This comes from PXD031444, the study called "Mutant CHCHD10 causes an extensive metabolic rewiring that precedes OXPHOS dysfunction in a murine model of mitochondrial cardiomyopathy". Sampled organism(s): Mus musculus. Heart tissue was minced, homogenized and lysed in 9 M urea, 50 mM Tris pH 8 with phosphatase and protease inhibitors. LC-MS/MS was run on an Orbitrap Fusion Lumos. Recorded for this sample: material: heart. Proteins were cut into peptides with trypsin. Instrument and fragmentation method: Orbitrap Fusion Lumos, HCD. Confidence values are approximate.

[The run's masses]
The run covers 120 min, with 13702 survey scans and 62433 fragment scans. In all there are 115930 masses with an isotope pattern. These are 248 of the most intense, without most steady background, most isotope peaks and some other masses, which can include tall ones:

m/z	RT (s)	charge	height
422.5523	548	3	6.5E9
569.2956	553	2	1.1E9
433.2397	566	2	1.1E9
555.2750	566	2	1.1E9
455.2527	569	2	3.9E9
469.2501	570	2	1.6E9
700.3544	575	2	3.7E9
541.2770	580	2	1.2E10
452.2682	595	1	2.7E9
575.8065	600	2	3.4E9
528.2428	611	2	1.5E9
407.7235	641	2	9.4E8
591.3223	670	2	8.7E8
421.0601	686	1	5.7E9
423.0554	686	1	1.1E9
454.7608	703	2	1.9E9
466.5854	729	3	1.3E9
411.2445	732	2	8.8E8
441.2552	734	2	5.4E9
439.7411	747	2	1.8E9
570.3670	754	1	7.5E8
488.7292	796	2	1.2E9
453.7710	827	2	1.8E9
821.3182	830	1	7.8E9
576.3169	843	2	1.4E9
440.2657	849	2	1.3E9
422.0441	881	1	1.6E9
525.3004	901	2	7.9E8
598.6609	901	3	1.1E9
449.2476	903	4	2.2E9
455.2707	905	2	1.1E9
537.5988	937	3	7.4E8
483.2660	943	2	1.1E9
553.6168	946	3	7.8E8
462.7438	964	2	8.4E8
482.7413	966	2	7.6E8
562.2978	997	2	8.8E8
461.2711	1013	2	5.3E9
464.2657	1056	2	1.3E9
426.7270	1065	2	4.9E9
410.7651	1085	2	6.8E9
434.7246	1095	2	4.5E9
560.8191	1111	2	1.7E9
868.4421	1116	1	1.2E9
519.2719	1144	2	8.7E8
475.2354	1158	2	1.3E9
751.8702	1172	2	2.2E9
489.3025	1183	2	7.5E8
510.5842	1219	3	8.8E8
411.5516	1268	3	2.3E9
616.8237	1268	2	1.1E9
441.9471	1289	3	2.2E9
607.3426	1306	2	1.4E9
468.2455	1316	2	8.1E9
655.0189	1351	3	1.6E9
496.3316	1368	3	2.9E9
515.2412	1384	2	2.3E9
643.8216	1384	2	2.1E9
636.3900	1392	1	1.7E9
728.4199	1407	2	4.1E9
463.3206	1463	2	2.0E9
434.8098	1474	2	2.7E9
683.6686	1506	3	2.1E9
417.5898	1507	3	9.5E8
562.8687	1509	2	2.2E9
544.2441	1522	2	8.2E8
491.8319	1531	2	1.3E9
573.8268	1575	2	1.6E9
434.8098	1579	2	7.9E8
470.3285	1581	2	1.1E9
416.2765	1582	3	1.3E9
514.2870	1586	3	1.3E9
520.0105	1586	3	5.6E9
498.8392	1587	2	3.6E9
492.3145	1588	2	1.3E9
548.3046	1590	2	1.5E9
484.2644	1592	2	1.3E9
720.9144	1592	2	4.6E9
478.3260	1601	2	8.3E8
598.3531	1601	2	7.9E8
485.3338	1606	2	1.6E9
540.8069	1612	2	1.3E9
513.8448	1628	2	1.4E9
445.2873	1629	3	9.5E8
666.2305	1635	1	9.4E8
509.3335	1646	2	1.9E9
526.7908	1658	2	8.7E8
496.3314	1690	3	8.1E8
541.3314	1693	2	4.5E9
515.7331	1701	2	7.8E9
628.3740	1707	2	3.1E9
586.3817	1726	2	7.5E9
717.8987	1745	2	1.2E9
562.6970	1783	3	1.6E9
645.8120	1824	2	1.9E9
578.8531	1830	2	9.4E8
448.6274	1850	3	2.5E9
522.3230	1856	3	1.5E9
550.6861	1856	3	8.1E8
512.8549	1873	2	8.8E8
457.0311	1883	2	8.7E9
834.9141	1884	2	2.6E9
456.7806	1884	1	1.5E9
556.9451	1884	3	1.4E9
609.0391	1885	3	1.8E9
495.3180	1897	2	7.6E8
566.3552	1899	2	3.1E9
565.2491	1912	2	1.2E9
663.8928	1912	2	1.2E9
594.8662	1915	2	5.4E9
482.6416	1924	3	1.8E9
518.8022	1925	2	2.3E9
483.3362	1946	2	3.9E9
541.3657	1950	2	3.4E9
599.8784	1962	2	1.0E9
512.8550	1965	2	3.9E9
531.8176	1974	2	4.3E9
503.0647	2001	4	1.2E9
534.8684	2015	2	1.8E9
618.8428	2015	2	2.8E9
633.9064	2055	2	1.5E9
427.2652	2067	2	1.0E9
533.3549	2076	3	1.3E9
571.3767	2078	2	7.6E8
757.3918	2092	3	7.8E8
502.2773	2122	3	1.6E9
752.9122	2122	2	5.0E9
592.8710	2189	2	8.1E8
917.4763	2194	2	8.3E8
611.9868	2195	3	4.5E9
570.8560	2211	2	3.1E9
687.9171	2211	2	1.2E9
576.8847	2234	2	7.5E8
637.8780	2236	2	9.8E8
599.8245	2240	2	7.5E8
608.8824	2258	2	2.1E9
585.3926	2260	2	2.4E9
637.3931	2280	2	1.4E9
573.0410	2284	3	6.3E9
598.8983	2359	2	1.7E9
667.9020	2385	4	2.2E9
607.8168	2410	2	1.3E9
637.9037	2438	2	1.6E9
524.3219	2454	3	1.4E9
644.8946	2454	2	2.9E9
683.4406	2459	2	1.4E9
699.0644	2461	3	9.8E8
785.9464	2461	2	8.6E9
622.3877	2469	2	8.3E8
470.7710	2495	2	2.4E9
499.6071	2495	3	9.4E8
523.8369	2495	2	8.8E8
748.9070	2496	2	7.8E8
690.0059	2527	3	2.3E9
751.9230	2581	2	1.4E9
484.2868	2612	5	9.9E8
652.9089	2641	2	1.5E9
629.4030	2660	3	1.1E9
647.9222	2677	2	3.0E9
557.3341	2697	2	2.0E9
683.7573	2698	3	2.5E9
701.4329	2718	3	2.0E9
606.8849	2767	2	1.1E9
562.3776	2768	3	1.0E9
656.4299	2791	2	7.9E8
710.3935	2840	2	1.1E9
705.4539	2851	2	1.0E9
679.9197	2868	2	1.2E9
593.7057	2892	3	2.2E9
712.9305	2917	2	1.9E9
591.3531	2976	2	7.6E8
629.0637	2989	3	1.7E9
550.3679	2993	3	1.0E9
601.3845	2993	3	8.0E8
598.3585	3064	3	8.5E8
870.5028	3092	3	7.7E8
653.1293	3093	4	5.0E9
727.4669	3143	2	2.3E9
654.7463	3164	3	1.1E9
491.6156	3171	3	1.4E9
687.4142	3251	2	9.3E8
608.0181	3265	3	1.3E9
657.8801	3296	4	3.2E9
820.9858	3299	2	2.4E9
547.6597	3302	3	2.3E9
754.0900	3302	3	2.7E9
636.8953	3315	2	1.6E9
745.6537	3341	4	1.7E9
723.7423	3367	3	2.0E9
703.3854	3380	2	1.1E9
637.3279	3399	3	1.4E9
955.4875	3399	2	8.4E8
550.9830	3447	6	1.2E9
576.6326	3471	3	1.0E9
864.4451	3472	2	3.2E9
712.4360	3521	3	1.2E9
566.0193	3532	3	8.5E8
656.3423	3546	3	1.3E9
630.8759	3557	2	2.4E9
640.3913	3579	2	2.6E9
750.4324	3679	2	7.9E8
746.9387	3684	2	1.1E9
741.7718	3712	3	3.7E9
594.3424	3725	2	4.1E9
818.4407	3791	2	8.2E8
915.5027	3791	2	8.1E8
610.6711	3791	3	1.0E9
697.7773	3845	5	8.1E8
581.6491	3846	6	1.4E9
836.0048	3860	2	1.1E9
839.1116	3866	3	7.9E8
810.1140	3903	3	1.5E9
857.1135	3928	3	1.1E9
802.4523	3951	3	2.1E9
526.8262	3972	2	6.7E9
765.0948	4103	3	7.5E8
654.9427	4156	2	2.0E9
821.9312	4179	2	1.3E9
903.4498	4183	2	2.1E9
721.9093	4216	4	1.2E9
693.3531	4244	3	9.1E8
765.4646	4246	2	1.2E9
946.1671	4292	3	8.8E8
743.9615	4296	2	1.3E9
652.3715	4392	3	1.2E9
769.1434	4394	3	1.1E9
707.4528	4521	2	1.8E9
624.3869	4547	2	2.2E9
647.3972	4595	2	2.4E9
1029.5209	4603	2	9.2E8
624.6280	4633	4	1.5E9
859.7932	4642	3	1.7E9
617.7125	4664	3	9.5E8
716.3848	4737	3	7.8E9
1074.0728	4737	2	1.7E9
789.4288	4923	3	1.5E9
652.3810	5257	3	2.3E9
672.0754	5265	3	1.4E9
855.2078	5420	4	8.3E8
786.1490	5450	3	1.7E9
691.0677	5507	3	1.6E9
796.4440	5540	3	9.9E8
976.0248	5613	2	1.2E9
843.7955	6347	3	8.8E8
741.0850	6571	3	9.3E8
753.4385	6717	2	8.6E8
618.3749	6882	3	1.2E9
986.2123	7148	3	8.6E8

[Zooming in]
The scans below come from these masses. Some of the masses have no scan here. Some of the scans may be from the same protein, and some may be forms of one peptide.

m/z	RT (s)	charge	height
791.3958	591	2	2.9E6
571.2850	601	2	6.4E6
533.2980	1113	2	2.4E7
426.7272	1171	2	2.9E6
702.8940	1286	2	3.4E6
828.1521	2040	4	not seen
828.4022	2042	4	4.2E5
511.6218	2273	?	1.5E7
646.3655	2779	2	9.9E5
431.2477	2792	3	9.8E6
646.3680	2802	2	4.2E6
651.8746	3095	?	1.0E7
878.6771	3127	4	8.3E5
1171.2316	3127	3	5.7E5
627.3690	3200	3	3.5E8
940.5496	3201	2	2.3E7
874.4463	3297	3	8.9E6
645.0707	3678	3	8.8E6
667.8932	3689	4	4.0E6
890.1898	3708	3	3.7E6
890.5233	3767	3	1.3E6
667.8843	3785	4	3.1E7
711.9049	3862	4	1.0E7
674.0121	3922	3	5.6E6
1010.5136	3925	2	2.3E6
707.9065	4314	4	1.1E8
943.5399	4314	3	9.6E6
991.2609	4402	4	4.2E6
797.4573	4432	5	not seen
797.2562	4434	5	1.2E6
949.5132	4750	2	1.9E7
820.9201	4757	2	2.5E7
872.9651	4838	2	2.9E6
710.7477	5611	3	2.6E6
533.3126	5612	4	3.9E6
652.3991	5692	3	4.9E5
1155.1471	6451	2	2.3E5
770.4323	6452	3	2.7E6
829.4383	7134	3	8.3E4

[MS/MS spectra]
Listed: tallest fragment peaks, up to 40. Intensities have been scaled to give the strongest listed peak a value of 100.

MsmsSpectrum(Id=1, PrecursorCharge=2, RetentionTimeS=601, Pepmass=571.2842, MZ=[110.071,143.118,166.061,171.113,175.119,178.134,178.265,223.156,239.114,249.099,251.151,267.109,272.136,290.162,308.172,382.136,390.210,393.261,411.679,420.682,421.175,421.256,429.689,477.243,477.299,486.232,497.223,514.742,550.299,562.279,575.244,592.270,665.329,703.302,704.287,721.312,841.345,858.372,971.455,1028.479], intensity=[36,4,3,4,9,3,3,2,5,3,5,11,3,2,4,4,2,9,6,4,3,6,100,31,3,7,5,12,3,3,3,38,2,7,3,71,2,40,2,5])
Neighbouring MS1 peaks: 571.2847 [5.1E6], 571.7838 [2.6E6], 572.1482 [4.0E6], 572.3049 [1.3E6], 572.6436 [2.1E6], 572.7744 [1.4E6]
Interpretation: no confident match

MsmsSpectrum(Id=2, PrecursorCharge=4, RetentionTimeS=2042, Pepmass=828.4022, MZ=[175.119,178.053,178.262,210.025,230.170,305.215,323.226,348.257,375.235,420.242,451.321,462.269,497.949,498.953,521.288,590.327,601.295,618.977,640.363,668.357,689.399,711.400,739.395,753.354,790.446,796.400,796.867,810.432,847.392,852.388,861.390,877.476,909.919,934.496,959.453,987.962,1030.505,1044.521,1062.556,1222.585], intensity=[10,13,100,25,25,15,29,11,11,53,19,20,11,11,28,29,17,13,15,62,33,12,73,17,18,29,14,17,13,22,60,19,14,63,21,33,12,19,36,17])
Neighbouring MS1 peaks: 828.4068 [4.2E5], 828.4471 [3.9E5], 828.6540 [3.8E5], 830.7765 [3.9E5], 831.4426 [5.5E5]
Interpretation: (tmtpro)-SQASC(cam)SLQHSDSEPVGIC(cam)QGSTVQSSLR via the M+1 peak
Posterior probability: 99%
Identified fragments: 175.119 -> y1, 305.215 -> intact tag, 375.235 -> y3, 462.269 -> y4, 590.327 -> y5, 689.399 -> y6, 753.354 -> b11^2, 790.446 -> y7, 796.867 -> b12^2, 852.388 -> b13-H2O^2, 861.390 -> b13^2, 877.476 -> y8, 909.919 -> b14^2, 934.496 -> y9, 959.453 -> b15^2, 987.962 -> b16^2, 1062.556 -> y10, 1222.585 -> y11

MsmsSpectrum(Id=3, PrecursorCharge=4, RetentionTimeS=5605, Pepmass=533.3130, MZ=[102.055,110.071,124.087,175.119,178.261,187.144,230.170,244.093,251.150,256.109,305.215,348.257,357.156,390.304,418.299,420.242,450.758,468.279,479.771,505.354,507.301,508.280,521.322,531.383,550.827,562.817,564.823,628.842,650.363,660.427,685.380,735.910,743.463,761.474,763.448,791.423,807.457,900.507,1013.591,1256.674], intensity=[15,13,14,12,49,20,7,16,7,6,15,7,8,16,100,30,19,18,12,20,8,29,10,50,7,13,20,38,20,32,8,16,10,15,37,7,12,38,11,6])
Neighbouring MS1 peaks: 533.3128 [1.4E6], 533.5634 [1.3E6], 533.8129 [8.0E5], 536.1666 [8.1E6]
Interpretation: (tmtpro)-ILEGGHVMIDVPNK(tmtpro)
Posterior probability: 90%
Identified fragments: 102.055 -> imm. E, 110.071 -> imm. H, 244.093 -> int EGG, 305.215 -> intact tag, 390.304 -> a1, 418.299 -> b1, 531.383 -> b2, 660.427 -> b3, 685.380 -> b10^2, 735.910 -> y11^2, 791.423 -> y12-H2O^2

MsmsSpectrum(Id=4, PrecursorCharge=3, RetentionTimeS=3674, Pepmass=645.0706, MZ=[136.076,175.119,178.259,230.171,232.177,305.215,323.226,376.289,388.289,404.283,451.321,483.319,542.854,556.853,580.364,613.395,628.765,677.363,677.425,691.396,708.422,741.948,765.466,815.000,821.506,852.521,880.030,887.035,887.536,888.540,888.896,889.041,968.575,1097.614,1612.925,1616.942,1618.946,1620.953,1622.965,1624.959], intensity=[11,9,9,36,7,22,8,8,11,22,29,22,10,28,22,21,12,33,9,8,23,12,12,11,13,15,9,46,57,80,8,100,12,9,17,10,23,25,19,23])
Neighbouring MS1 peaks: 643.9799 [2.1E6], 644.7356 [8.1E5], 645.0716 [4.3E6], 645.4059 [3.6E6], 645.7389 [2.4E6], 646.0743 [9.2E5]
Interpretation: (tmtpro)-VK(tmtpro)EFLQEK(tmtpro)
Posterior probability: 99%
Identified fragments: 305.215 -> intact tag, 376.289 -> a1, 404.283 -> b1, 451.321 -> y1, 483.319 -> b3^2, 556.853 -> b4^2, 580.364 -> y2, 613.395 -> b5^2, 677.425 -> b6^2, 691.396 -> y3-NH3, 708.422 -> y3, 741.948 -> b7^2, 765.466 -> y7^2, 821.506 -> y4, 968.575 -> y5, 1097.614 -> y6

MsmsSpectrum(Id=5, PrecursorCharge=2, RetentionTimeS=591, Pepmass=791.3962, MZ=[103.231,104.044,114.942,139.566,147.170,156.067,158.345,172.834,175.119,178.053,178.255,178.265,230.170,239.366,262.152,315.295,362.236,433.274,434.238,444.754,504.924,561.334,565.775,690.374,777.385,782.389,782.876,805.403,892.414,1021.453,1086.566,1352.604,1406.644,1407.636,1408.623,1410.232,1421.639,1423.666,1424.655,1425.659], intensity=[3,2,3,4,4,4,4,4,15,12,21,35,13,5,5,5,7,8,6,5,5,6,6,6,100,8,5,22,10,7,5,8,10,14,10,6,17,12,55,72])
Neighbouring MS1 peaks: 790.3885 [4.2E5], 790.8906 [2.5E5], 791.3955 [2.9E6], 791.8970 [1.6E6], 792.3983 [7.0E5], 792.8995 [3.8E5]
Interpretation: (tmtpro)-GAQEN(deam)GTGQATSR
Posterior probability: 99%
Identified fragments: 175.119 -> y1, 262.152 -> y2, 362.236 -> b1, 433.274 -> b2, 434.238 -> y4, 561.334 -> b3, 690.374 -> b4, 777.385 -> y8, 782.389 -> prec-H2O^2, 782.876 -> prec-NH3^2, 805.403 -> b5, 892.414 -> y9, 1021.453 -> y10

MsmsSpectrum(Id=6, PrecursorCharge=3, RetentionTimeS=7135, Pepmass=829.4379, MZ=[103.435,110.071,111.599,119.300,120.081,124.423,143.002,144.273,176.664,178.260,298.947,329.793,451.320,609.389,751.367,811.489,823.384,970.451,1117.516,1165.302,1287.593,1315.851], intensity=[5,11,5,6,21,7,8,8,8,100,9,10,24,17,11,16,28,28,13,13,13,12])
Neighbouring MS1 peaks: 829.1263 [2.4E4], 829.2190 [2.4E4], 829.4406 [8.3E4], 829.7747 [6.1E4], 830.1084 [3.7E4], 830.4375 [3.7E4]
Interpretation: (tmtpro)-EMEEFFSTLGSLTTGTK(tmtpro)
Posterior probability: 90%
Identified fragments: 120.081 -> imm. F, 451.320 -> y1, 609.389 -> y3, 811.489 -> y5, 823.384 -> b4, 970.451 -> b5, 1117.516 -> b6, 1287.593 -> b8-H2O

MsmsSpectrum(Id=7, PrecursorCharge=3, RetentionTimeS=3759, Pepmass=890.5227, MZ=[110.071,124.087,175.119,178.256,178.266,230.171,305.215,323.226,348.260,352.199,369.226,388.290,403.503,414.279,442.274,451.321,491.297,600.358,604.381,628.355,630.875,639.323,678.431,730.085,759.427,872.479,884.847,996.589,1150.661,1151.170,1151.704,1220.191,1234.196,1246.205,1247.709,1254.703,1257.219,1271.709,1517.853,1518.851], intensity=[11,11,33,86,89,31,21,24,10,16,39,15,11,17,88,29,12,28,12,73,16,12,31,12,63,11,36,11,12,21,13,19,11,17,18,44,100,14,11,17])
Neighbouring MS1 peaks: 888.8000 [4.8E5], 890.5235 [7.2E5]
Interpretation: (tmtpro)-WLK(tmtpro)DQELSPREPVLPPR via the M+1 peak
Posterior probability: 90%
Identified fragments: 175.119 -> y1, 305.215 -> intact tag, 352.199 -> y3-NH3, 369.226 -> y3, 491.297 -> b1, 604.381 -> b2, 630.875 -> y11^2, 678.431 -> y6, 759.427 -> y13^2, 1150.661 -> b14^2, 1151.170 -> b14^2 13C, 1151.704 -> b4, 1247.709 -> b16^2, 1517.853 -> y13, 1518.851 -> y13 13C

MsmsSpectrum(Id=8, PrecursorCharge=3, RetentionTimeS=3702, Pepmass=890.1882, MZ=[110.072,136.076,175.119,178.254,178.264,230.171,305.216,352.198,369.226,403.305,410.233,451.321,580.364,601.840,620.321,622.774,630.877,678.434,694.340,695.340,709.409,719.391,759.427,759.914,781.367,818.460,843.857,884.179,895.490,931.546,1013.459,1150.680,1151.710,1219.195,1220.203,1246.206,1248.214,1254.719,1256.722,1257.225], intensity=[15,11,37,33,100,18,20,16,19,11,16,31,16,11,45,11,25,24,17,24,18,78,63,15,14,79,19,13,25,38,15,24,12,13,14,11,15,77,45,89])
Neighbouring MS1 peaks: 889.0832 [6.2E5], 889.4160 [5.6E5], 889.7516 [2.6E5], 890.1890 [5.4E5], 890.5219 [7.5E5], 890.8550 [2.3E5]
Interpretation: (tmtpro)-WLK(tmtpro)DQELSPREPVLPPR
Posterior probability: 90%
Identified fragments: 175.119 -> y1, 305.216 -> intact tag, 352.198 -> y3-NH3, 369.226 -> y3, 630.877 -> y11^2, 678.434 -> y6, 759.427 -> y13^2, 884.179 -> prec-H2O^3, 931.546 -> b10^2, 1150.680 -> b14^2, 1151.710 -> b4
Probably co-isolated: (tmtpro)-DAEVVLC(cam)GGTESM(ox)SQSPYC(cam)VR/3 at m/z 889.08, with 620.321 -> b3, 694.340 -> y5, 719.391 -> b4, 781.367 -> y6, 818.460 -> b5

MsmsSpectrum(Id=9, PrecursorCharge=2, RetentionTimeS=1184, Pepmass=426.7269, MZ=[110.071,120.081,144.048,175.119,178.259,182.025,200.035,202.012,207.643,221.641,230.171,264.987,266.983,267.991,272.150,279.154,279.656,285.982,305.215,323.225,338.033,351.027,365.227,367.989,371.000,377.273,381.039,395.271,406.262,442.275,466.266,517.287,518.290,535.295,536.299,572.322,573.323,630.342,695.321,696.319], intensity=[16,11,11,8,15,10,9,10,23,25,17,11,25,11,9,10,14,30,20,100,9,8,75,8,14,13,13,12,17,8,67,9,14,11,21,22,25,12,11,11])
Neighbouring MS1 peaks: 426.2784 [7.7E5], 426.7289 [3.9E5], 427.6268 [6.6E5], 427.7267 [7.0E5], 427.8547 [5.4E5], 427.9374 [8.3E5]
Interpretation: no reliable match

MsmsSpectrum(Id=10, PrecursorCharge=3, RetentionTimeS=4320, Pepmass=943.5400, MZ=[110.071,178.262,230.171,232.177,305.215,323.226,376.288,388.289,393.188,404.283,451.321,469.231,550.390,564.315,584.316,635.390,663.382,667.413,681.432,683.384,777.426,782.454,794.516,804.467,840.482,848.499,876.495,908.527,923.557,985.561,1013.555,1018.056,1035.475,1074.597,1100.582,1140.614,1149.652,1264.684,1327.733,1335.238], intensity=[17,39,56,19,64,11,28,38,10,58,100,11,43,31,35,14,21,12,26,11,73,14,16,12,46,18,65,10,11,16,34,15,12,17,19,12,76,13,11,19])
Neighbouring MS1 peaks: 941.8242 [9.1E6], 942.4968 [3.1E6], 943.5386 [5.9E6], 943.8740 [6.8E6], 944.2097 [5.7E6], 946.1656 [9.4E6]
Interpretation: (tmtpro)-VC(cam)VNVHSFK(tmtpro)PEELMVK(tmtpro)
Posterior probability: 99%
Identified fragments: 110.071 -> imm. H, 305.215 -> intact tag, 376.288 -> a1, 404.283 -> b1, 451.321 -> y1, 469.231 -> int PEEL, 550.390 -> y2, 564.315 -> b2, 635.390 -> a3, 663.382 -> b3, 667.413 -> int SFK(tmtpro), 681.432 -> y3, 777.426 -> b4, 794.516 -> y4, 804.467 -> int HSFK(tmtpro), 840.482 -> b9^2, 848.499 -> a5, 876.495 -> b5, 908.527 -> y10^2, 923.557 -> y5, 985.561 -> a6, 1013.555 -> b6, 1018.056 -> b12^2, 1074.597 -> b13^2, 1100.582 -> b7, 1149.652 -> y7

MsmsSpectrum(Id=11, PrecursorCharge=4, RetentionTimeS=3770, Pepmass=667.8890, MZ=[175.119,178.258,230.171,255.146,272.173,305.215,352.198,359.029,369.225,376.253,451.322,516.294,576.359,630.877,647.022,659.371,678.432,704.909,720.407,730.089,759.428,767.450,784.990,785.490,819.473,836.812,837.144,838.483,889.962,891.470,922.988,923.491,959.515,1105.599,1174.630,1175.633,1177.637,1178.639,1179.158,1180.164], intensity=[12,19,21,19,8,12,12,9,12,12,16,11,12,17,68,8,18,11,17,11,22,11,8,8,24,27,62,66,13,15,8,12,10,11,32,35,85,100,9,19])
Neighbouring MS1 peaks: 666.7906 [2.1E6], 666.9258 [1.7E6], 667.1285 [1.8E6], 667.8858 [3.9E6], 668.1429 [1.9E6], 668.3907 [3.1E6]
Same neutral mass as scan 8, at another charge. Recurring here: scan 8's y1, y3, y6, y11^2 and y13^2.
Interpretation: (tmtpro)-WLK(tmtpro)DQELSPREPVLPPR
Posterior probability: 90%
Identified fragments: 175.119 -> y1, 255.146 -> y2-NH3, 272.173 -> y2, 305.215 -> intact tag, 352.198 -> y3-NH3, 369.225 -> y3, 576.359 -> b4^2, 630.877 -> y11^2, 678.432 -> y6, 704.909 -> b6^2, 759.428 -> y13^2, 767.450 -> b14^3

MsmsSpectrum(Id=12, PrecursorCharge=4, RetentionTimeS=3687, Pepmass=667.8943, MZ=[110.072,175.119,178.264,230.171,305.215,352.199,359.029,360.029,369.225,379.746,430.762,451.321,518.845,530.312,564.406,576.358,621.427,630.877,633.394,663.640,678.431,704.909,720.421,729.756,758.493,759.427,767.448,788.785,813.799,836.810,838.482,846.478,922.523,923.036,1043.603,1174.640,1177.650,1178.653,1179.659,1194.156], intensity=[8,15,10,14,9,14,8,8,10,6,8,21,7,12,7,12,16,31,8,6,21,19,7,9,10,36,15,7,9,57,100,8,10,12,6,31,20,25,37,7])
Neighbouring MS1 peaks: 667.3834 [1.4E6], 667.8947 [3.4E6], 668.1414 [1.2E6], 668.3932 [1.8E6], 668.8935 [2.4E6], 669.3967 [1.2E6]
The same neutral mass as scan 8, in a different charge state and at about the same time. Shared peaks include scan 8's y1, y3, y6, y11^2 and y13^2.
Interpretation: (tmtpro)-WLK(tmtpro)DQELSPREPVLPPR
Posterior probability: 90%
Identified fragments: 175.119 -> y1, 305.215 -> intact tag, 352.199 -> y3-NH3, 369.225 -> y3, 518.845 -> b3^2, 576.358 -> b4^2, 630.877 -> y11^2, 663.640 -> prec-NH3^4, 678.431 -> y6, 704.909 -> b6^2, 729.756 -> b13^3, 759.427 -> y13^2, 767.448 -> b14^3, 923.036 -> b10-NH3^2, 1043.603 -> y9-NH3

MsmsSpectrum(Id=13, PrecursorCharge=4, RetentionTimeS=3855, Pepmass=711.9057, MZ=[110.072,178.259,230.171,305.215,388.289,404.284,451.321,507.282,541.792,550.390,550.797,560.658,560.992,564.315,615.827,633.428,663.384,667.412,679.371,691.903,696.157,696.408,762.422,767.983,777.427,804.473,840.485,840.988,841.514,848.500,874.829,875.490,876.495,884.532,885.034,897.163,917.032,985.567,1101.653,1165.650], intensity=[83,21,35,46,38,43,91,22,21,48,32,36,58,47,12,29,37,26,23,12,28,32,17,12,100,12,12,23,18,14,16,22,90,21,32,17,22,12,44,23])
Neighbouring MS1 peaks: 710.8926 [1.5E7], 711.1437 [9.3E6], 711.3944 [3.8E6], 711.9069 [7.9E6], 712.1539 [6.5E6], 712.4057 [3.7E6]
Compared with scan 10, the neutral mass is about 16.00 Da heavier. Shared peaks include that scan's b1, b2, b3, b4, b5, b9^2, y1 and y2. Shifted by that mass: scan 10's y7 to 1165.650.
Interpretation: (tmtpro)-VC(cam)VNVHSFK(tmtpro)PEELM(ox)VK(tmtpro)
Posterior probability: 99%
Identified fragments: 110.072 -> imm. H, 305.215 -> intact tag, 404.284 -> b1, 451.321 -> y1, 507.282 -> b6^2, 541.792 -> b7-H2O^2, 550.390 -> y2, 550.797 -> b7^2, 560.658 -> b9^3, 560.992 -> b9^3 13C, 564.315 -> b2, 633.428 -> y3-CH4SO, 663.384 -> b3, 667.412 -> int SFK(tmtpro), 777.427 -> b4, 804.473 -> int HSFK(tmtpro), 840.485 -> b9^2, 840.988 -> b9^2 13C, 848.500 -> a5, 876.495 -> b5, 1101.653 -> y7-CH4SO, 1165.650 -> y7

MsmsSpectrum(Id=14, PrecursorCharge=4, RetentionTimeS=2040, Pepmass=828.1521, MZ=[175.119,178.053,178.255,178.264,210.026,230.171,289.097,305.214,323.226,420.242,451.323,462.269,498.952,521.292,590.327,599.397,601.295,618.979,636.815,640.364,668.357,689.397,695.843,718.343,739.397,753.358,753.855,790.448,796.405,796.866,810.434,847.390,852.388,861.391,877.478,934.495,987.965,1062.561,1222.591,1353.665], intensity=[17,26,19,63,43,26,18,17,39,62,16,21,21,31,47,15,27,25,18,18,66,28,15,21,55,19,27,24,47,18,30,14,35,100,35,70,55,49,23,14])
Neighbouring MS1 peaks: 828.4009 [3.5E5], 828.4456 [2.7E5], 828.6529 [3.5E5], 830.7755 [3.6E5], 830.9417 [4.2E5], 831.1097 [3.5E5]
Interpretation: (tmtpro)-SQASC(cam)SLQHSDSEPVGIC(cam)QGSTVQSSLR
Posterior probability: 99%
Identified fragments: 175.119 -> y1, 289.097 -> int C(cam)Q, 305.214 -> intact tag, 462.269 -> y4, 590.327 -> y5, 689.397 -> y6, 695.843 -> b10^2, 753.358 -> b11^2, 753.855 -> b11^2 13C, 790.448 -> y7, 796.866 -> b12^2, 852.388 -> b13-H2O^2, 861.391 -> b13^2, 877.478 -> y8, 934.495 -> y9, 987.965 -> b16^2, 1062.561 -> y10, 1222.591 -> y11

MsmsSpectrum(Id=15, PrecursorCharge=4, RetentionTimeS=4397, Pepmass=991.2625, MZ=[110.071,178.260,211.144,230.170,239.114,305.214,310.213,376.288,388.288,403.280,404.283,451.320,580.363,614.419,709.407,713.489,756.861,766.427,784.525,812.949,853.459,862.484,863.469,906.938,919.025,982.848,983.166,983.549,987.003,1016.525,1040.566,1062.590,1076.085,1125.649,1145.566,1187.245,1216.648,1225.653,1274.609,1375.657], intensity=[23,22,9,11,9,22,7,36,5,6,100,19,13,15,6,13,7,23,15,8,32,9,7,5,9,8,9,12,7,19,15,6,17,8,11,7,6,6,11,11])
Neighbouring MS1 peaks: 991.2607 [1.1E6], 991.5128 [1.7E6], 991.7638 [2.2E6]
Interpretation: (tmtpro)-VPLVAPEDLRDDVIENAPTTHTEEYSGEEK(tmtpro)
Posterior probability: 99%
Identified fragments: 110.071 -> imm. H, 211.144 -> int PL, 239.114 -> int TH, 305.214 -> intact tag, 310.213 -> int PLV, 376.288 -> a1, 404.283 -> b1, 451.320 -> y1, 580.363 -> y2, 614.419 -> b3, 709.407 -> y3, 713.489 -> b4, 756.861 -> y10^2, 766.427 -> y4, 784.525 -> b5, 812.949 -> b12^2, 853.459 -> y5, 862.484 -> b13^2, 919.025 -> b14^2, 982.848 -> b24^3, 983.549 -> b15^2, 987.003 -> prec-NH3^4, 1016.525 -> y6, 1040.566 -> b16^2, 1076.085 -> b17^2, 1125.649 -> b8, 1145.566 -> y7, 1216.648 -> b20-H2O^2, 1225.653 -> b20^2, 1274.609 -> y8, 1375.657 -> y9

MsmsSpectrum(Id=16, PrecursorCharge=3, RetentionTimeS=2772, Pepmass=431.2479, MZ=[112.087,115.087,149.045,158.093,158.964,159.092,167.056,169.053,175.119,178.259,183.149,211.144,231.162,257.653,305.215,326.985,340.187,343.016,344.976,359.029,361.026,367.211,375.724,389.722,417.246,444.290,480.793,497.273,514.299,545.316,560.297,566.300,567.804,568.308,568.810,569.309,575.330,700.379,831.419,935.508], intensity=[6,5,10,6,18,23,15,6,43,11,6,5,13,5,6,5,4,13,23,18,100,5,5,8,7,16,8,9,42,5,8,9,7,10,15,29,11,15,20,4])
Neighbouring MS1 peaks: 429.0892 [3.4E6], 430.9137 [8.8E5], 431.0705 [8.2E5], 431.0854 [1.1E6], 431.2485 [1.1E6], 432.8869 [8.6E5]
Interpretation: (tmtpro)-RMWPLER
Posterior probability: 99%
Identified fragments: 112.087 -> imm. R-NH3, 158.093 -> y1-NH3, 159.092 -> imm. W, 175.119 -> y1, 231.162 -> b1^2, 257.653 -> y4^2, 305.215 -> intact tag, 340.187 -> int PLE, 389.722 -> b3^2, 417.246 -> y3, 497.273 -> y4-NH3, 514.299 -> y4, 575.330 -> b2-NH3, 700.379 -> y5, 831.419 -> y6

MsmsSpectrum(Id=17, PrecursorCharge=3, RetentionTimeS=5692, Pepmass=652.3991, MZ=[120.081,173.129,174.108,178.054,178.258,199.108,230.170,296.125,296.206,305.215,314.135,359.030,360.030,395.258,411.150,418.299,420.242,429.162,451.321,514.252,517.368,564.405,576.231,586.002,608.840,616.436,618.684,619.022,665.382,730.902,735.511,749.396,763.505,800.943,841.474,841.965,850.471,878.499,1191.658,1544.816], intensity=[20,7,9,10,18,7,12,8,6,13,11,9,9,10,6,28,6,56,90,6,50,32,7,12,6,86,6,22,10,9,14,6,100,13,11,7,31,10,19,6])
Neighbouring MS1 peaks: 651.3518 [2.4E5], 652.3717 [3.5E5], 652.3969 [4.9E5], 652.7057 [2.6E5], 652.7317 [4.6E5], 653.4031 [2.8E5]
Interpretation: (tmtpro)-LVVFPTDDISLK(tmtpro)
Posterior probability: 99%
Identified fragments: 120.081 -> imm. F, 199.108 -> int PT, 296.125 -> int PTD-H2O, 305.215 -> intact tag, 314.135 -> int PTD, 418.299 -> b1, 429.162 -> int PTDD, 451.321 -> y1, 517.368 -> b2, 564.405 -> y2, 616.436 -> b3, 735.511 -> a4, 763.505 -> b4, 1191.658 -> b8

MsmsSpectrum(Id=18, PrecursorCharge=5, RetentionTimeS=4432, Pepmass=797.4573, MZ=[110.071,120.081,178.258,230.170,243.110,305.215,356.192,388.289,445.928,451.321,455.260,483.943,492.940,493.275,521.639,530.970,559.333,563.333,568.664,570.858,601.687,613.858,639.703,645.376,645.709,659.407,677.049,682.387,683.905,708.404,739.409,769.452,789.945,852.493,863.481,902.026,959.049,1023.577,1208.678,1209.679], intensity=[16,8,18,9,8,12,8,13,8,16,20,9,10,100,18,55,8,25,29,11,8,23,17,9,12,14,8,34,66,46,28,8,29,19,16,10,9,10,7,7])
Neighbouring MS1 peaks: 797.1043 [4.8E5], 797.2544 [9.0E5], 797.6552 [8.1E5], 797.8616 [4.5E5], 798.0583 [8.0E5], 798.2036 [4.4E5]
Interpretation: (tmtpro)-C(cam)K(tmtpro)IDTHNIIVNQLVFPDPEK(tmtpro)PC(cam)K(tmtpro) via the M+1 peak
Posterior probability: 95%
Identified fragments: 110.071 -> imm. H, 120.081 -> imm. F, 243.110 -> int NQ, 305.215 -> intact tag, 356.192 -> int NQL, 451.321 -> y1, 455.260 -> b6^3, 493.275 -> b7^3, 530.970 -> b8^3, 563.333 -> b4^2, 568.664 -> b9^3, 570.858 -> y4^2, 601.687 -> b10^3, 613.858 -> b5^2, 639.703 -> b11^3, 659.407 -> int PEK(tmtpro), 682.387 -> b6^2, 683.905 -> y6^2, 708.404 -> y3, 739.409 -> b7^2, 789.945 -> y8^2, 852.493 -> b9^2, 863.481 -> y9^2, 902.026 -> b10^2, 959.049 -> b11^2, 1209.679 -> b5-NH3

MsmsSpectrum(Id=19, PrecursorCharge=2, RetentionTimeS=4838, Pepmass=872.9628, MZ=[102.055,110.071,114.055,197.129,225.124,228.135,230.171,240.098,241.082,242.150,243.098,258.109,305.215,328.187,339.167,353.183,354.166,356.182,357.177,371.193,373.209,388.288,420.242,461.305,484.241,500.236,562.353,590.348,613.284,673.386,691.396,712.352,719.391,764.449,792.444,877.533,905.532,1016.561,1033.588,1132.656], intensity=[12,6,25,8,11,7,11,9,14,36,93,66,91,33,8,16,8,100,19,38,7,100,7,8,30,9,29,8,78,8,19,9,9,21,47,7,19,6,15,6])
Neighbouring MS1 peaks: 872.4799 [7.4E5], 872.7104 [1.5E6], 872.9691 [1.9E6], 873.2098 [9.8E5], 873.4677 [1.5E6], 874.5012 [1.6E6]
Interpretation: TK(tmtpro)EENGNC(cam)GK(tmtpro)
Posterior probability: 50%
Identified fragments: 102.055 -> imm. E, 305.215 -> intact tag, 764.449 -> a4, 792.444 -> b4

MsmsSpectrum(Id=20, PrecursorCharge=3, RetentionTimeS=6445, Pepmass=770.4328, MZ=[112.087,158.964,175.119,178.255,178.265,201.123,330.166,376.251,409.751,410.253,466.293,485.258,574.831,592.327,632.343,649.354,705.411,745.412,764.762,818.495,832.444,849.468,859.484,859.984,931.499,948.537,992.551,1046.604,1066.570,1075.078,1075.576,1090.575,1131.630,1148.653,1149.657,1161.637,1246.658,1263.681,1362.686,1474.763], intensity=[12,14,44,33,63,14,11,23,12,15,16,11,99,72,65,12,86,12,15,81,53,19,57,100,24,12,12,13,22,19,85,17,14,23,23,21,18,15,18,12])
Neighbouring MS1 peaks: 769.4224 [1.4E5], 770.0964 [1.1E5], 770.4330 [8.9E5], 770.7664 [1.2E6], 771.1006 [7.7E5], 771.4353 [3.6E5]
Interpretation: (tmtpro)-ATDLLLDDSLVSLFGNRR
Posterior probability: 99%
Identified fragments: 112.087 -> imm. R-NH3, 175.119 -> y1, 201.123 -> int SL, 330.166 -> int TDL, 376.251 -> b1, 485.258 -> y4-NH3, 574.831 -> y10^2, 592.327 -> b3, 632.343 -> y11^2, 649.354 -> y5, 705.411 -> b4, 745.412 -> y6-NH3, 764.762 -> prec-NH3^3, 818.495 -> b5, 832.444 -> y7-NH3, 849.468 -> y7, 859.484 -> y15^2, 859.984 -> y15^2 13C, 948.537 -> y8, 1046.604 -> b7, 1131.630 -> y10-NH3, 1148.653 -> y10, 1149.657 -> y10 13C, 1161.637 -> b8, 1246.658 -> y11-NH3, 1263.681 -> y11, 1474.763 -> y13-NH3

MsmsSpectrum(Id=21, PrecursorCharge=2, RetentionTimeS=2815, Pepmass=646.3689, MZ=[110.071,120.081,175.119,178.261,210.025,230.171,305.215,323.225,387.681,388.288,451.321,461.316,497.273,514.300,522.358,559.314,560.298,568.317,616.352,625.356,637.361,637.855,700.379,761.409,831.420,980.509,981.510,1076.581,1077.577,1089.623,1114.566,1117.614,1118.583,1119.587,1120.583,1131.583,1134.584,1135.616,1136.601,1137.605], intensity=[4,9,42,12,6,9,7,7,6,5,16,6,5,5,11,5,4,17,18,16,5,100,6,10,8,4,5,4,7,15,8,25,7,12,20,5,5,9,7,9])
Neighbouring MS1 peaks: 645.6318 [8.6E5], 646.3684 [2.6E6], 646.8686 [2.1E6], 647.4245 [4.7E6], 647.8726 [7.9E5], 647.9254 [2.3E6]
Same neutral mass as scan 16, in a different charge state. Recurring here: scan 16's y1, y4, y5 and y6.
Interpretation: (tmtpro)-RMWPLER
Posterior probability: 95%
Identified fragments: 175.119 -> y1, 305.215 -> intact tag, 461.316 -> b1, 497.273 -> y4-NH3, 514.300 -> y4, 559.314 -> b6^2, 637.361 -> prec-H2O^2, 637.855 -> prec-NH3^2, 700.379 -> y5, 761.409 -> b3-NH3, 831.420 -> y6, 1089.623 -> a6, 1117.614 -> b6

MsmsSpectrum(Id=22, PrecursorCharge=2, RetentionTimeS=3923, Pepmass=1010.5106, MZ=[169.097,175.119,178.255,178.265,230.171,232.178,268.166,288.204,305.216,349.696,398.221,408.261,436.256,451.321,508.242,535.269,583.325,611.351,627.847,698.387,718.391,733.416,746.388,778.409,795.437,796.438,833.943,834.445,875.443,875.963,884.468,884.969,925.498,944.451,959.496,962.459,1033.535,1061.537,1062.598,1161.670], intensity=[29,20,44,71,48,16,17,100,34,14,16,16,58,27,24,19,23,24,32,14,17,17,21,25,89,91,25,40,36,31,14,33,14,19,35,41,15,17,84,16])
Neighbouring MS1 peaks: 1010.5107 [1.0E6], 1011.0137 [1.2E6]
Interpretation: (tmtpro)-MFYESVYGQC(cam)K(tmtpro)
Posterior probability: 99%
Identified fragments: 305.216 -> intact tag, 408.261 -> a1, 436.256 -> b1, 451.321 -> y1, 583.325 -> b2, 611.351 -> y2, 718.391 -> a3, 746.388 -> b3, 796.438 -> y4, 944.451 -> b5-H2O, 959.496 -> y5, 962.459 -> b5, 1033.535 -> a6, 1061.537 -> b6

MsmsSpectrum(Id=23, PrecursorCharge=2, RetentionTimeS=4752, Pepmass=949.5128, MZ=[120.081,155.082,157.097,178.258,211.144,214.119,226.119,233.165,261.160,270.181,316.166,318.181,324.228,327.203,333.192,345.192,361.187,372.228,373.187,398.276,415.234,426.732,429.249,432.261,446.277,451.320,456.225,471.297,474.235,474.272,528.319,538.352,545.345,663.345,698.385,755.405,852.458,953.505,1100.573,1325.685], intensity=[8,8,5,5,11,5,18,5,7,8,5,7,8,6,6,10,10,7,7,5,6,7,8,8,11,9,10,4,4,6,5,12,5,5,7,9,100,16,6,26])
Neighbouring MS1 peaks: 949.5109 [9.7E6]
Interpretation: GVLFGVPGAFTPGC(cam)SK(tmtpro)
Posterior probability: 99%
Identified fragments: 120.081 -> imm. F, 155.082 -> int PG, 157.097 -> b2, 226.119 -> int PGA, 233.165 -> int LF-CO, 261.160 -> int LF, 270.181 -> b3, 318.181 -> int LFG, 373.187 -> int PGAF, 446.277 -> a5, 451.320 -> y1, 474.235 -> int PGAFT, 474.272 -> b5, 538.352 -> y2, 663.345 -> y10^2, 698.385 -> y3, 755.405 -> y4, 852.458 -> y5, 953.505 -> y6, 1100.573 -> y7, 1325.685 -> y10

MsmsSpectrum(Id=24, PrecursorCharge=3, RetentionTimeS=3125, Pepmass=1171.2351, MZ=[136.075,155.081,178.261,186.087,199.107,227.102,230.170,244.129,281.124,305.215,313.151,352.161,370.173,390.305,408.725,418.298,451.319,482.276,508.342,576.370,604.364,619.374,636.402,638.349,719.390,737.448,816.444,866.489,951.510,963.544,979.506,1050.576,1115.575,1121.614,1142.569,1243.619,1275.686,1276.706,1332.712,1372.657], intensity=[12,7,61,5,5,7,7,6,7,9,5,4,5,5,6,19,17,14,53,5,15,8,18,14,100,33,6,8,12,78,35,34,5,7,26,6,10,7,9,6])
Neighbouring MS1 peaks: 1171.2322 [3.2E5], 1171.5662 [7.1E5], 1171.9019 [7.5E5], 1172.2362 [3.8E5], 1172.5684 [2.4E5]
Interpretation: (tmtpro)-LGEDPYYTENGGGQGYSSGPGASPETQGK(tmtpro)
Posterior probability: 99%
Identified fragments: 136.075 -> imm. Y, 155.081 -> int GP, 186.087 -> int GQ, 199.107 -> int PE-CO, 227.102 -> int PE, 305.215 -> intact tag, 313.151 -> int PGAS, 390.305 -> a1, 418.298 -> b1, 451.319 -> y1, 482.276 -> y6^2, 508.342 -> y2, 576.370 -> a3, 604.364 -> b3, 619.374 -> y3-NH3, 636.402 -> y3, 638.349 -> y10^2, 719.390 -> b4, 737.448 -> y4, 816.444 -> b5, 866.489 -> y5, 951.510 -> a6, 963.544 -> y6, 979.506 -> b6, 1050.576 -> y7, 1121.614 -> y8, 1142.569 -> b7, 1243.619 -> b8, 1275.686 -> y10, 1332.712 -> y11, 1372.657 -> b9

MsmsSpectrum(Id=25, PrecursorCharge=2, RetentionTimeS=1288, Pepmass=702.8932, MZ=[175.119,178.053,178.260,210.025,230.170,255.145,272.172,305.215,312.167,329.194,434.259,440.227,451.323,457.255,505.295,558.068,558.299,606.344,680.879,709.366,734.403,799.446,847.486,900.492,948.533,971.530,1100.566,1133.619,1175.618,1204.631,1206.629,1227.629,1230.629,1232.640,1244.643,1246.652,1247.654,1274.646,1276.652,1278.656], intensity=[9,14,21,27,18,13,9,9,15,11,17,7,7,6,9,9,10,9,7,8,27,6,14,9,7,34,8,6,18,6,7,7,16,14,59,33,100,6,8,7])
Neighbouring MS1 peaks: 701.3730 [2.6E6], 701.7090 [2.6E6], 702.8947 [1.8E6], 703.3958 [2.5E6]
Interpretation: (tmtpro)-EATQITQGPR
Posterior probability: 99%
Identified fragments: 175.119 -> y1, 255.145 -> y2-NH3, 272.172 -> y2, 305.215 -> intact tag, 312.167 -> y3-NH3, 329.194 -> y3, 434.259 -> b1, 440.227 -> y4-NH3, 457.255 -> y4, 505.295 -> b2, 558.299 -> y5, 606.344 -> b3, 734.403 -> b4, 799.446 -> y7, 847.486 -> b5, 900.492 -> y8, 948.533 -> b6, 971.530 -> y9, 1133.619 -> b8

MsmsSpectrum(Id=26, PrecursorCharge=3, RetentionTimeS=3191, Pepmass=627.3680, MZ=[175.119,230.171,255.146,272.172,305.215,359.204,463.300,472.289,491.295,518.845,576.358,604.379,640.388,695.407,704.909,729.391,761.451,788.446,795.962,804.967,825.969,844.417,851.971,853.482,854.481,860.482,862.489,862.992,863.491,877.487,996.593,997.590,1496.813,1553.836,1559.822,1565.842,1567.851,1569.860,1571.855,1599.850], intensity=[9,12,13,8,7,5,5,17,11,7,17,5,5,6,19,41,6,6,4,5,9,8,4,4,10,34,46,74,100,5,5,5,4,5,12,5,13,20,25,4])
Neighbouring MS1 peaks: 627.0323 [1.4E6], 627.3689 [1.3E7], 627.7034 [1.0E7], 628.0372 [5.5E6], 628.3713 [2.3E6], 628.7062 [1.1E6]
Against scan 11, this peptide measures about 788.44 Da lighter. Recurring here: scan 11's b4^2, b6^2, y1 and y2.
Interpretation: (tmtpro)-WLK(tmtpro)DQELSPR
Posterior probability: 99%
Identified fragments: 175.119 -> y1, 255.146 -> y2-NH3, 272.172 -> y2, 305.215 -> intact tag, 359.204 -> y3, 463.300 -> a1, 472.289 -> y4, 491.295 -> b1, 518.845 -> b3^2, 576.358 -> b4^2, 604.379 -> b2, 640.388 -> b5^2, 695.407 -> y9^2, 704.909 -> b6^2, 729.391 -> y6, 761.451 -> b7^2, 795.962 -> b8-H2O^2, 804.967 -> b8^2, 844.417 -> y7

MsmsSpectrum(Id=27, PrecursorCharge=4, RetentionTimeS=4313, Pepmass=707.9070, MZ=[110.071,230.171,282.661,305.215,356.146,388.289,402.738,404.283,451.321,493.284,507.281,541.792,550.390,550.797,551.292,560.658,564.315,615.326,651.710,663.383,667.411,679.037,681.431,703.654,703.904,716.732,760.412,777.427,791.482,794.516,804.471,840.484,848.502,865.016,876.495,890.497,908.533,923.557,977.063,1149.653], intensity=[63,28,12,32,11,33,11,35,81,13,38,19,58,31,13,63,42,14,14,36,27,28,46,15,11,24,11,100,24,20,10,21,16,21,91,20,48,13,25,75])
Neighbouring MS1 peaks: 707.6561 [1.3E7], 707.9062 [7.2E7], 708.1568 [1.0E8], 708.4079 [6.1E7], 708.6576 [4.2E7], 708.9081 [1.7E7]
Same neutral mass as scan 10, at another charge and at about the same time. Recurring here: scan 10's b9^2, y1, y2, y3, y4, y5, y7 and y10^2.
Interpretation: (tmtpro)-VC(cam)VNVHSFK(tmtpro)PEELMVK(tmtpro)
Posterior probability: 99%
Identified fragments: 110.071 -> imm. H, 305.215 -> intact tag, 356.146 -> int PEE, 404.283 -> b1, 451.321 -> y1, 507.281 -> b6^2, 541.792 -> b7-H2O^2, 550.390 -> y2, 550.797 -> b7^2, 560.658 -> b9^3, 564.315 -> b2, 615.326 -> b8-H2O^2, 651.710 -> y11^3, 663.383 -> b3, 667.411 -> int SFK(tmtpro), 679.037 -> b12^3, 681.431 -> y3, 703.654 -> prec-NH3^4, 703.904 -> prec-NH3^4 13C, 716.732 -> b13^3, 760.412 -> b14^3, 777.427 -> b4, 791.482 -> y8^2, 794.516 -> y4, 804.471 -> int HSFK(tmtpro), 840.484 -> b9^2, 848.502 -> a5, 865.016 -> y9^2, 876.495 -> b5, 908.533 -> y10^2, 923.557 -> y5, 977.063 -> y11^2, 1149.653 -> y7

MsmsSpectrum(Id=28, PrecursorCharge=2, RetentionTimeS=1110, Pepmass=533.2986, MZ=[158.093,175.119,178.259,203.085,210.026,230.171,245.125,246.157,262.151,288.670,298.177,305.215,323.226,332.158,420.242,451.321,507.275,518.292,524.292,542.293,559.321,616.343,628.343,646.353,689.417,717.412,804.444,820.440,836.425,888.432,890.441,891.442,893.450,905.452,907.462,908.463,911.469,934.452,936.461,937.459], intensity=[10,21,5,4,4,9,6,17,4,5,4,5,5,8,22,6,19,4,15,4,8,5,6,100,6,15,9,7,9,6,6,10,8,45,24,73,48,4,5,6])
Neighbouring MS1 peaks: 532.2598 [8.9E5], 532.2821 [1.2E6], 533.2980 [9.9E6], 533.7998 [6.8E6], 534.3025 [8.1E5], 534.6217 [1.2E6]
Interpretation: (tmtpro)-DSPLSSR
Posterior probability: 99%
Identified fragments: 158.093 -> y1-NH3, 175.119 -> y1, 245.125 -> y2-NH3, 262.151 -> y2, 298.177 -> int SPL, 305.215 -> intact tag, 332.158 -> y3-NH3, 420.242 -> b1, 507.275 -> b2, 524.292 -> prec-H2O^2, 542.293 -> y5-NH3, 559.321 -> y5, 628.343 -> y6-H2O, 646.353 -> y6, 689.417 -> a4, 717.412 -> b4, 804.444 -> b5

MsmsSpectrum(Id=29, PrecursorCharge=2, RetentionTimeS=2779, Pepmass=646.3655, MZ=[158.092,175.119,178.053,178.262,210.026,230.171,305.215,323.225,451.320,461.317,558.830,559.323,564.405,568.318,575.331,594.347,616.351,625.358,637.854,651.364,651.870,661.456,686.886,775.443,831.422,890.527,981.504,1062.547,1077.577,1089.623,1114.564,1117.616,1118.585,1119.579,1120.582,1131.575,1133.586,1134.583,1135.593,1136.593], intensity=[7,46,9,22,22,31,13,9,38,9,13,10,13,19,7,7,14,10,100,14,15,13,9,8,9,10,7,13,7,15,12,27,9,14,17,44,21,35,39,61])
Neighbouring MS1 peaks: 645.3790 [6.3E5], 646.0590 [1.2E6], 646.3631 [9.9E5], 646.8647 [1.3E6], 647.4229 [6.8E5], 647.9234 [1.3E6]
Same precursor as scan 21. Recurring here: scan 21's b1, b6, y1 and y6.
Interpretation: (tmtpro)-RMWPLER
Posterior probability: 80%
Identified fragments: 158.092 -> y1-NH3, 175.119 -> y1, 305.215 -> intact tag, 461.317 -> b1, 575.331 -> b2-NH3, 637.854 -> prec-NH3^2, 831.422 -> y6, 1089.623 -> a6, 1117.616 -> b6

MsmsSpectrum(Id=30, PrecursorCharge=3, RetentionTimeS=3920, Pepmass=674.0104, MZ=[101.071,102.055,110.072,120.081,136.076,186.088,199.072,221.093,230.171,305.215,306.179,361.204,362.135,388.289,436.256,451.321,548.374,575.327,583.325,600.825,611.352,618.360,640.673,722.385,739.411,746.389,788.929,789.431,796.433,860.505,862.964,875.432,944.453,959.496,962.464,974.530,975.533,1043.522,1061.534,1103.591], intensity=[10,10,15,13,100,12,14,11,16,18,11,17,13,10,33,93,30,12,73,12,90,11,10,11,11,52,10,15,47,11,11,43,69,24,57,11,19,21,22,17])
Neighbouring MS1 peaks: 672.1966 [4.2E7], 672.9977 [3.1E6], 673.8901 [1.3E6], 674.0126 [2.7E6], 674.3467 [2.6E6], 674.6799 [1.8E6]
The same neutral mass as scan 22, at another charge and at about the same time. Recurring here: that scan's b2, b3, b5, b6, y1, y2, y4 and y5.
Interpretation: (tmtpro)-MFYESVYGQC(cam)K(tmtpro)
Posterior probability: 99%
Identified fragments: 101.071 -> imm. Q, 102.055 -> imm. E, 120.081 -> imm. F, 136.076 -> imm. Y, 186.088 -> int GQ, 221.093 -> int YG, 305.215 -> intact tag, 306.179 -> y2^2, 436.256 -> b1, 451.321 -> y1, 583.325 -> b2, 611.352 -> y2, 722.385 -> y3-NH3, 739.411 -> y3, 746.389 -> b3, 796.433 -> y4, 875.432 -> b4, 944.453 -> b5-H2O, 959.496 -> y5, 962.464 -> b5, 1043.522 -> b6-H2O, 1061.534 -> b6

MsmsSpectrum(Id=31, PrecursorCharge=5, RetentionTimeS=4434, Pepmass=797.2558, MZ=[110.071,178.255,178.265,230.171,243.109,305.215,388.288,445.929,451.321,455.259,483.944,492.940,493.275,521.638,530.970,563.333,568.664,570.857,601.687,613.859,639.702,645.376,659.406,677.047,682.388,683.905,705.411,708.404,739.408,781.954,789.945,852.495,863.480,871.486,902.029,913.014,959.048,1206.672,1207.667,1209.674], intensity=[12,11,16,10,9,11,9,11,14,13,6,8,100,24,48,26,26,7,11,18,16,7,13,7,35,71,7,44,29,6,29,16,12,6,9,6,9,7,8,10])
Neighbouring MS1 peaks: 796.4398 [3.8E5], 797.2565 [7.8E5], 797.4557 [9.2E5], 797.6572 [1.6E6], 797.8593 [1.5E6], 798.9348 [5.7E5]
Interpretation: (tmtpro)-C(cam)K(tmtpro)IDTHNIIVNQLVFPDPEK(tmtpro)PC(cam)K(tmtpro)
Posterior probability: 99%
Identified fragments: 110.071 -> imm. H, 243.109 -> int NQ, 305.215 -> intact tag, 451.321 -> y1, 455.259 -> b6^3, 493.275 -> b7^3, 530.970 -> b8^3, 563.333 -> b4^2, 568.664 -> b9^3, 570.857 -> y4^2, 601.687 -> b10^3, 613.859 -> b5^2, 639.702 -> b11^3, 659.406 -> int PEK(tmtpro), 682.388 -> b6^2, 683.905 -> y6^2, 708.404 -> y3, 739.408 -> b7^2, 789.945 -> y8^2, 852.495 -> b9^2, 863.480 -> y9^2, 871.486 -> int PDPEK(tmtpro), 902.029 -> b10^2, 913.014 -> y10^2, 959.048 -> b11^2, 1209.674 -> b5-NH3

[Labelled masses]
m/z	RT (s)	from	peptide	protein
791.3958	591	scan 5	(tmtpro)-GAQEN(deam)GTGQATSR	Cd34
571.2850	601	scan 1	unlabelled	-
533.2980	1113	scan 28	(tmtpro)-DSPLSSR	Hspb8
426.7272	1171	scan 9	unlabelled	-
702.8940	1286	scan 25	(tmtpro)-EATQITQGPR	L1cam
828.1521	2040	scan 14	(tmtpro)-SQASC(cam)SLQHSDSEPVGIC(cam)QGSTVQSSLR	Fetub
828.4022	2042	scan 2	(tmtpro)-SQASC(cam)SLQHSDSEPVGIC(cam)QGSTVQSSLR via the M+1 peak	Fetub
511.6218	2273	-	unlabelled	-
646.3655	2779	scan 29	(tmtpro)-RMWPLER (uncertain)	Ndufb6, if the peptide is right
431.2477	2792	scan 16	(tmtpro)-RMWPLER	Ndufb6
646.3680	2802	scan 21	(tmtpro)-RMWPLER	Ndufb6
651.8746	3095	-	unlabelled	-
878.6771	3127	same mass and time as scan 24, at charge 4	(tmtpro)-LGEDPYYTENGGGQGYSSGPGASPETQGK(tmtpro)	Cd34
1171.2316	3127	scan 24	(tmtpro)-LGEDPYYTENGGGQGYSSGPGASPETQGK(tmtpro)	Cd34
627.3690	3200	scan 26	(tmtpro)-WLK(tmtpro)DQELSPR	Ndufb6
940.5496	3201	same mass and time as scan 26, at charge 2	(tmtpro)-WLK(tmtpro)DQELSPR	Ndufb6
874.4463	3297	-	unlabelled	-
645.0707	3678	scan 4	(tmtpro)-VK(tmtpro)EFLQEK(tmtpro)	Agfg1 (or a close relative)
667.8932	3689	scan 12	(tmtpro)-WLK(tmtpro)DQELSPREPVLPPR	Ndufb6
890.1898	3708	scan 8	(tmtpro)-WLK(tmtpro)DQELSPREPVLPPR	Ndufb6
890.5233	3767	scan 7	(tmtpro)-WLK(tmtpro)DQELSPREPVLPPR via the M+1 peak	Ndufb6
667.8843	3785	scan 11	(tmtpro)-WLK(tmtpro)DQELSPREPVLPPR	Ndufb6
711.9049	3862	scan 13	(tmtpro)-VC(cam)VNVHSFK(tmtpro)PEELM(ox)VK(tmtpro)	Hspb8
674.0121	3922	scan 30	(tmtpro)-MFYESVYGQC(cam)K(tmtpro)	Fetub
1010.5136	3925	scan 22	(tmtpro)-MFYESVYGQC(cam)K(tmtpro)	Fetub
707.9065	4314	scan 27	(tmtpro)-VC(cam)VNVHSFK(tmtpro)PEELMVK(tmtpro)	Hspb8
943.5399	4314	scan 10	(tmtpro)-VC(cam)VNVHSFK(tmtpro)PEELMVK(tmtpro)	Hspb8
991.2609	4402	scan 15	(tmtpro)-VPLVAPEDLRDDVIENAPTTHTEEYSGEEK(tmtpro)	Prmt5
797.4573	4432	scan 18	(tmtpro)-C(cam)K(tmtpro)IDTHNIIVNQLVFPDPEK(tmtpro)PC(cam)K(tmtpro) via the M+1 peak	Get3
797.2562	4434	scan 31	(tmtpro)-C(cam)K(tmtpro)IDTHNIIVNQLVFPDPEK(tmtpro)PC(cam)K(tmtpro)	Get3
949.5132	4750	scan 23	GVLFGVPGAFTPGC(cam)SK(tmtpro)	Prdx5
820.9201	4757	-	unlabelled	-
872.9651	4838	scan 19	TK(tmtpro)EENGNC(cam)GK(tmtpro) (uncertain)	Prmt9, if the peptide is right
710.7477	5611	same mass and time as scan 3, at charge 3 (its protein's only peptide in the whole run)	(tmtpro)-ILEGGHVMIDVPNK(tmtpro)	Fank1 (rests on one peptide)
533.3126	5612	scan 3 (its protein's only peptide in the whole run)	(tmtpro)-ILEGGHVMIDVPNK(tmtpro)	Fank1 (rests on one peptide)
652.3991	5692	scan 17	(tmtpro)-LVVFPTDDISLK(tmtpro)	L1cam
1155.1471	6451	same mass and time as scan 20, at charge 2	(tmtpro)-ATDLLLDDSLVSLFGNRR	Prdx5
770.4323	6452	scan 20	(tmtpro)-ATDLLLDDSLVSLFGNRR	Prdx5
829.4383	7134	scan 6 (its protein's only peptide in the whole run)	(tmtpro)-EMEEFFSTLGSLTTGTK(tmtpro)	Arhgap22 (rests on one peptide)

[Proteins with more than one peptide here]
- Scans 2, 14, 22 and 30: 2 peptides of Fetuin-B (Fetub, Q9QXC1). These scans cover residues 111-121 and 220-247 of its 388 residues.
- Scans 5 and 24: 2 peptides of Hematopoietic progenitor cell antigen CD34 (Cd34, Q64314). These scans cover residues 321-349 and 355-367 of its 382 residues.
- Scans 7, 8, 11, 12, 16, 21 and 26: 3 peptides of NADH dehydrogenase [ubiquinone] 1 beta subcomplex subunit 6 (Ndufb6, Q3UIU2). These scans cover residues 22-45 of its 128 residues. Scan 29 may belong here too.
- Scans 10, 13, 27 and 28: 2 peptides of Heat shock protein beta-8 (Hspb8, Q9JK92). These scans cover residues 23-29 and 98-113 of its 196 residues.
- Scans 17 and 25: 2 peptides of Neural cell adhesion molecule L1 (L1cam, P11627). These scans cover residues 45-56 and 515-524 of its 1260 residues.
- Scans 20 and 23: 2 peptides of Peroxiredoxin-5, mitochondrial (Prdx5, P99029). These scans cover residues 83-98 and 156-173 of its 210 residues.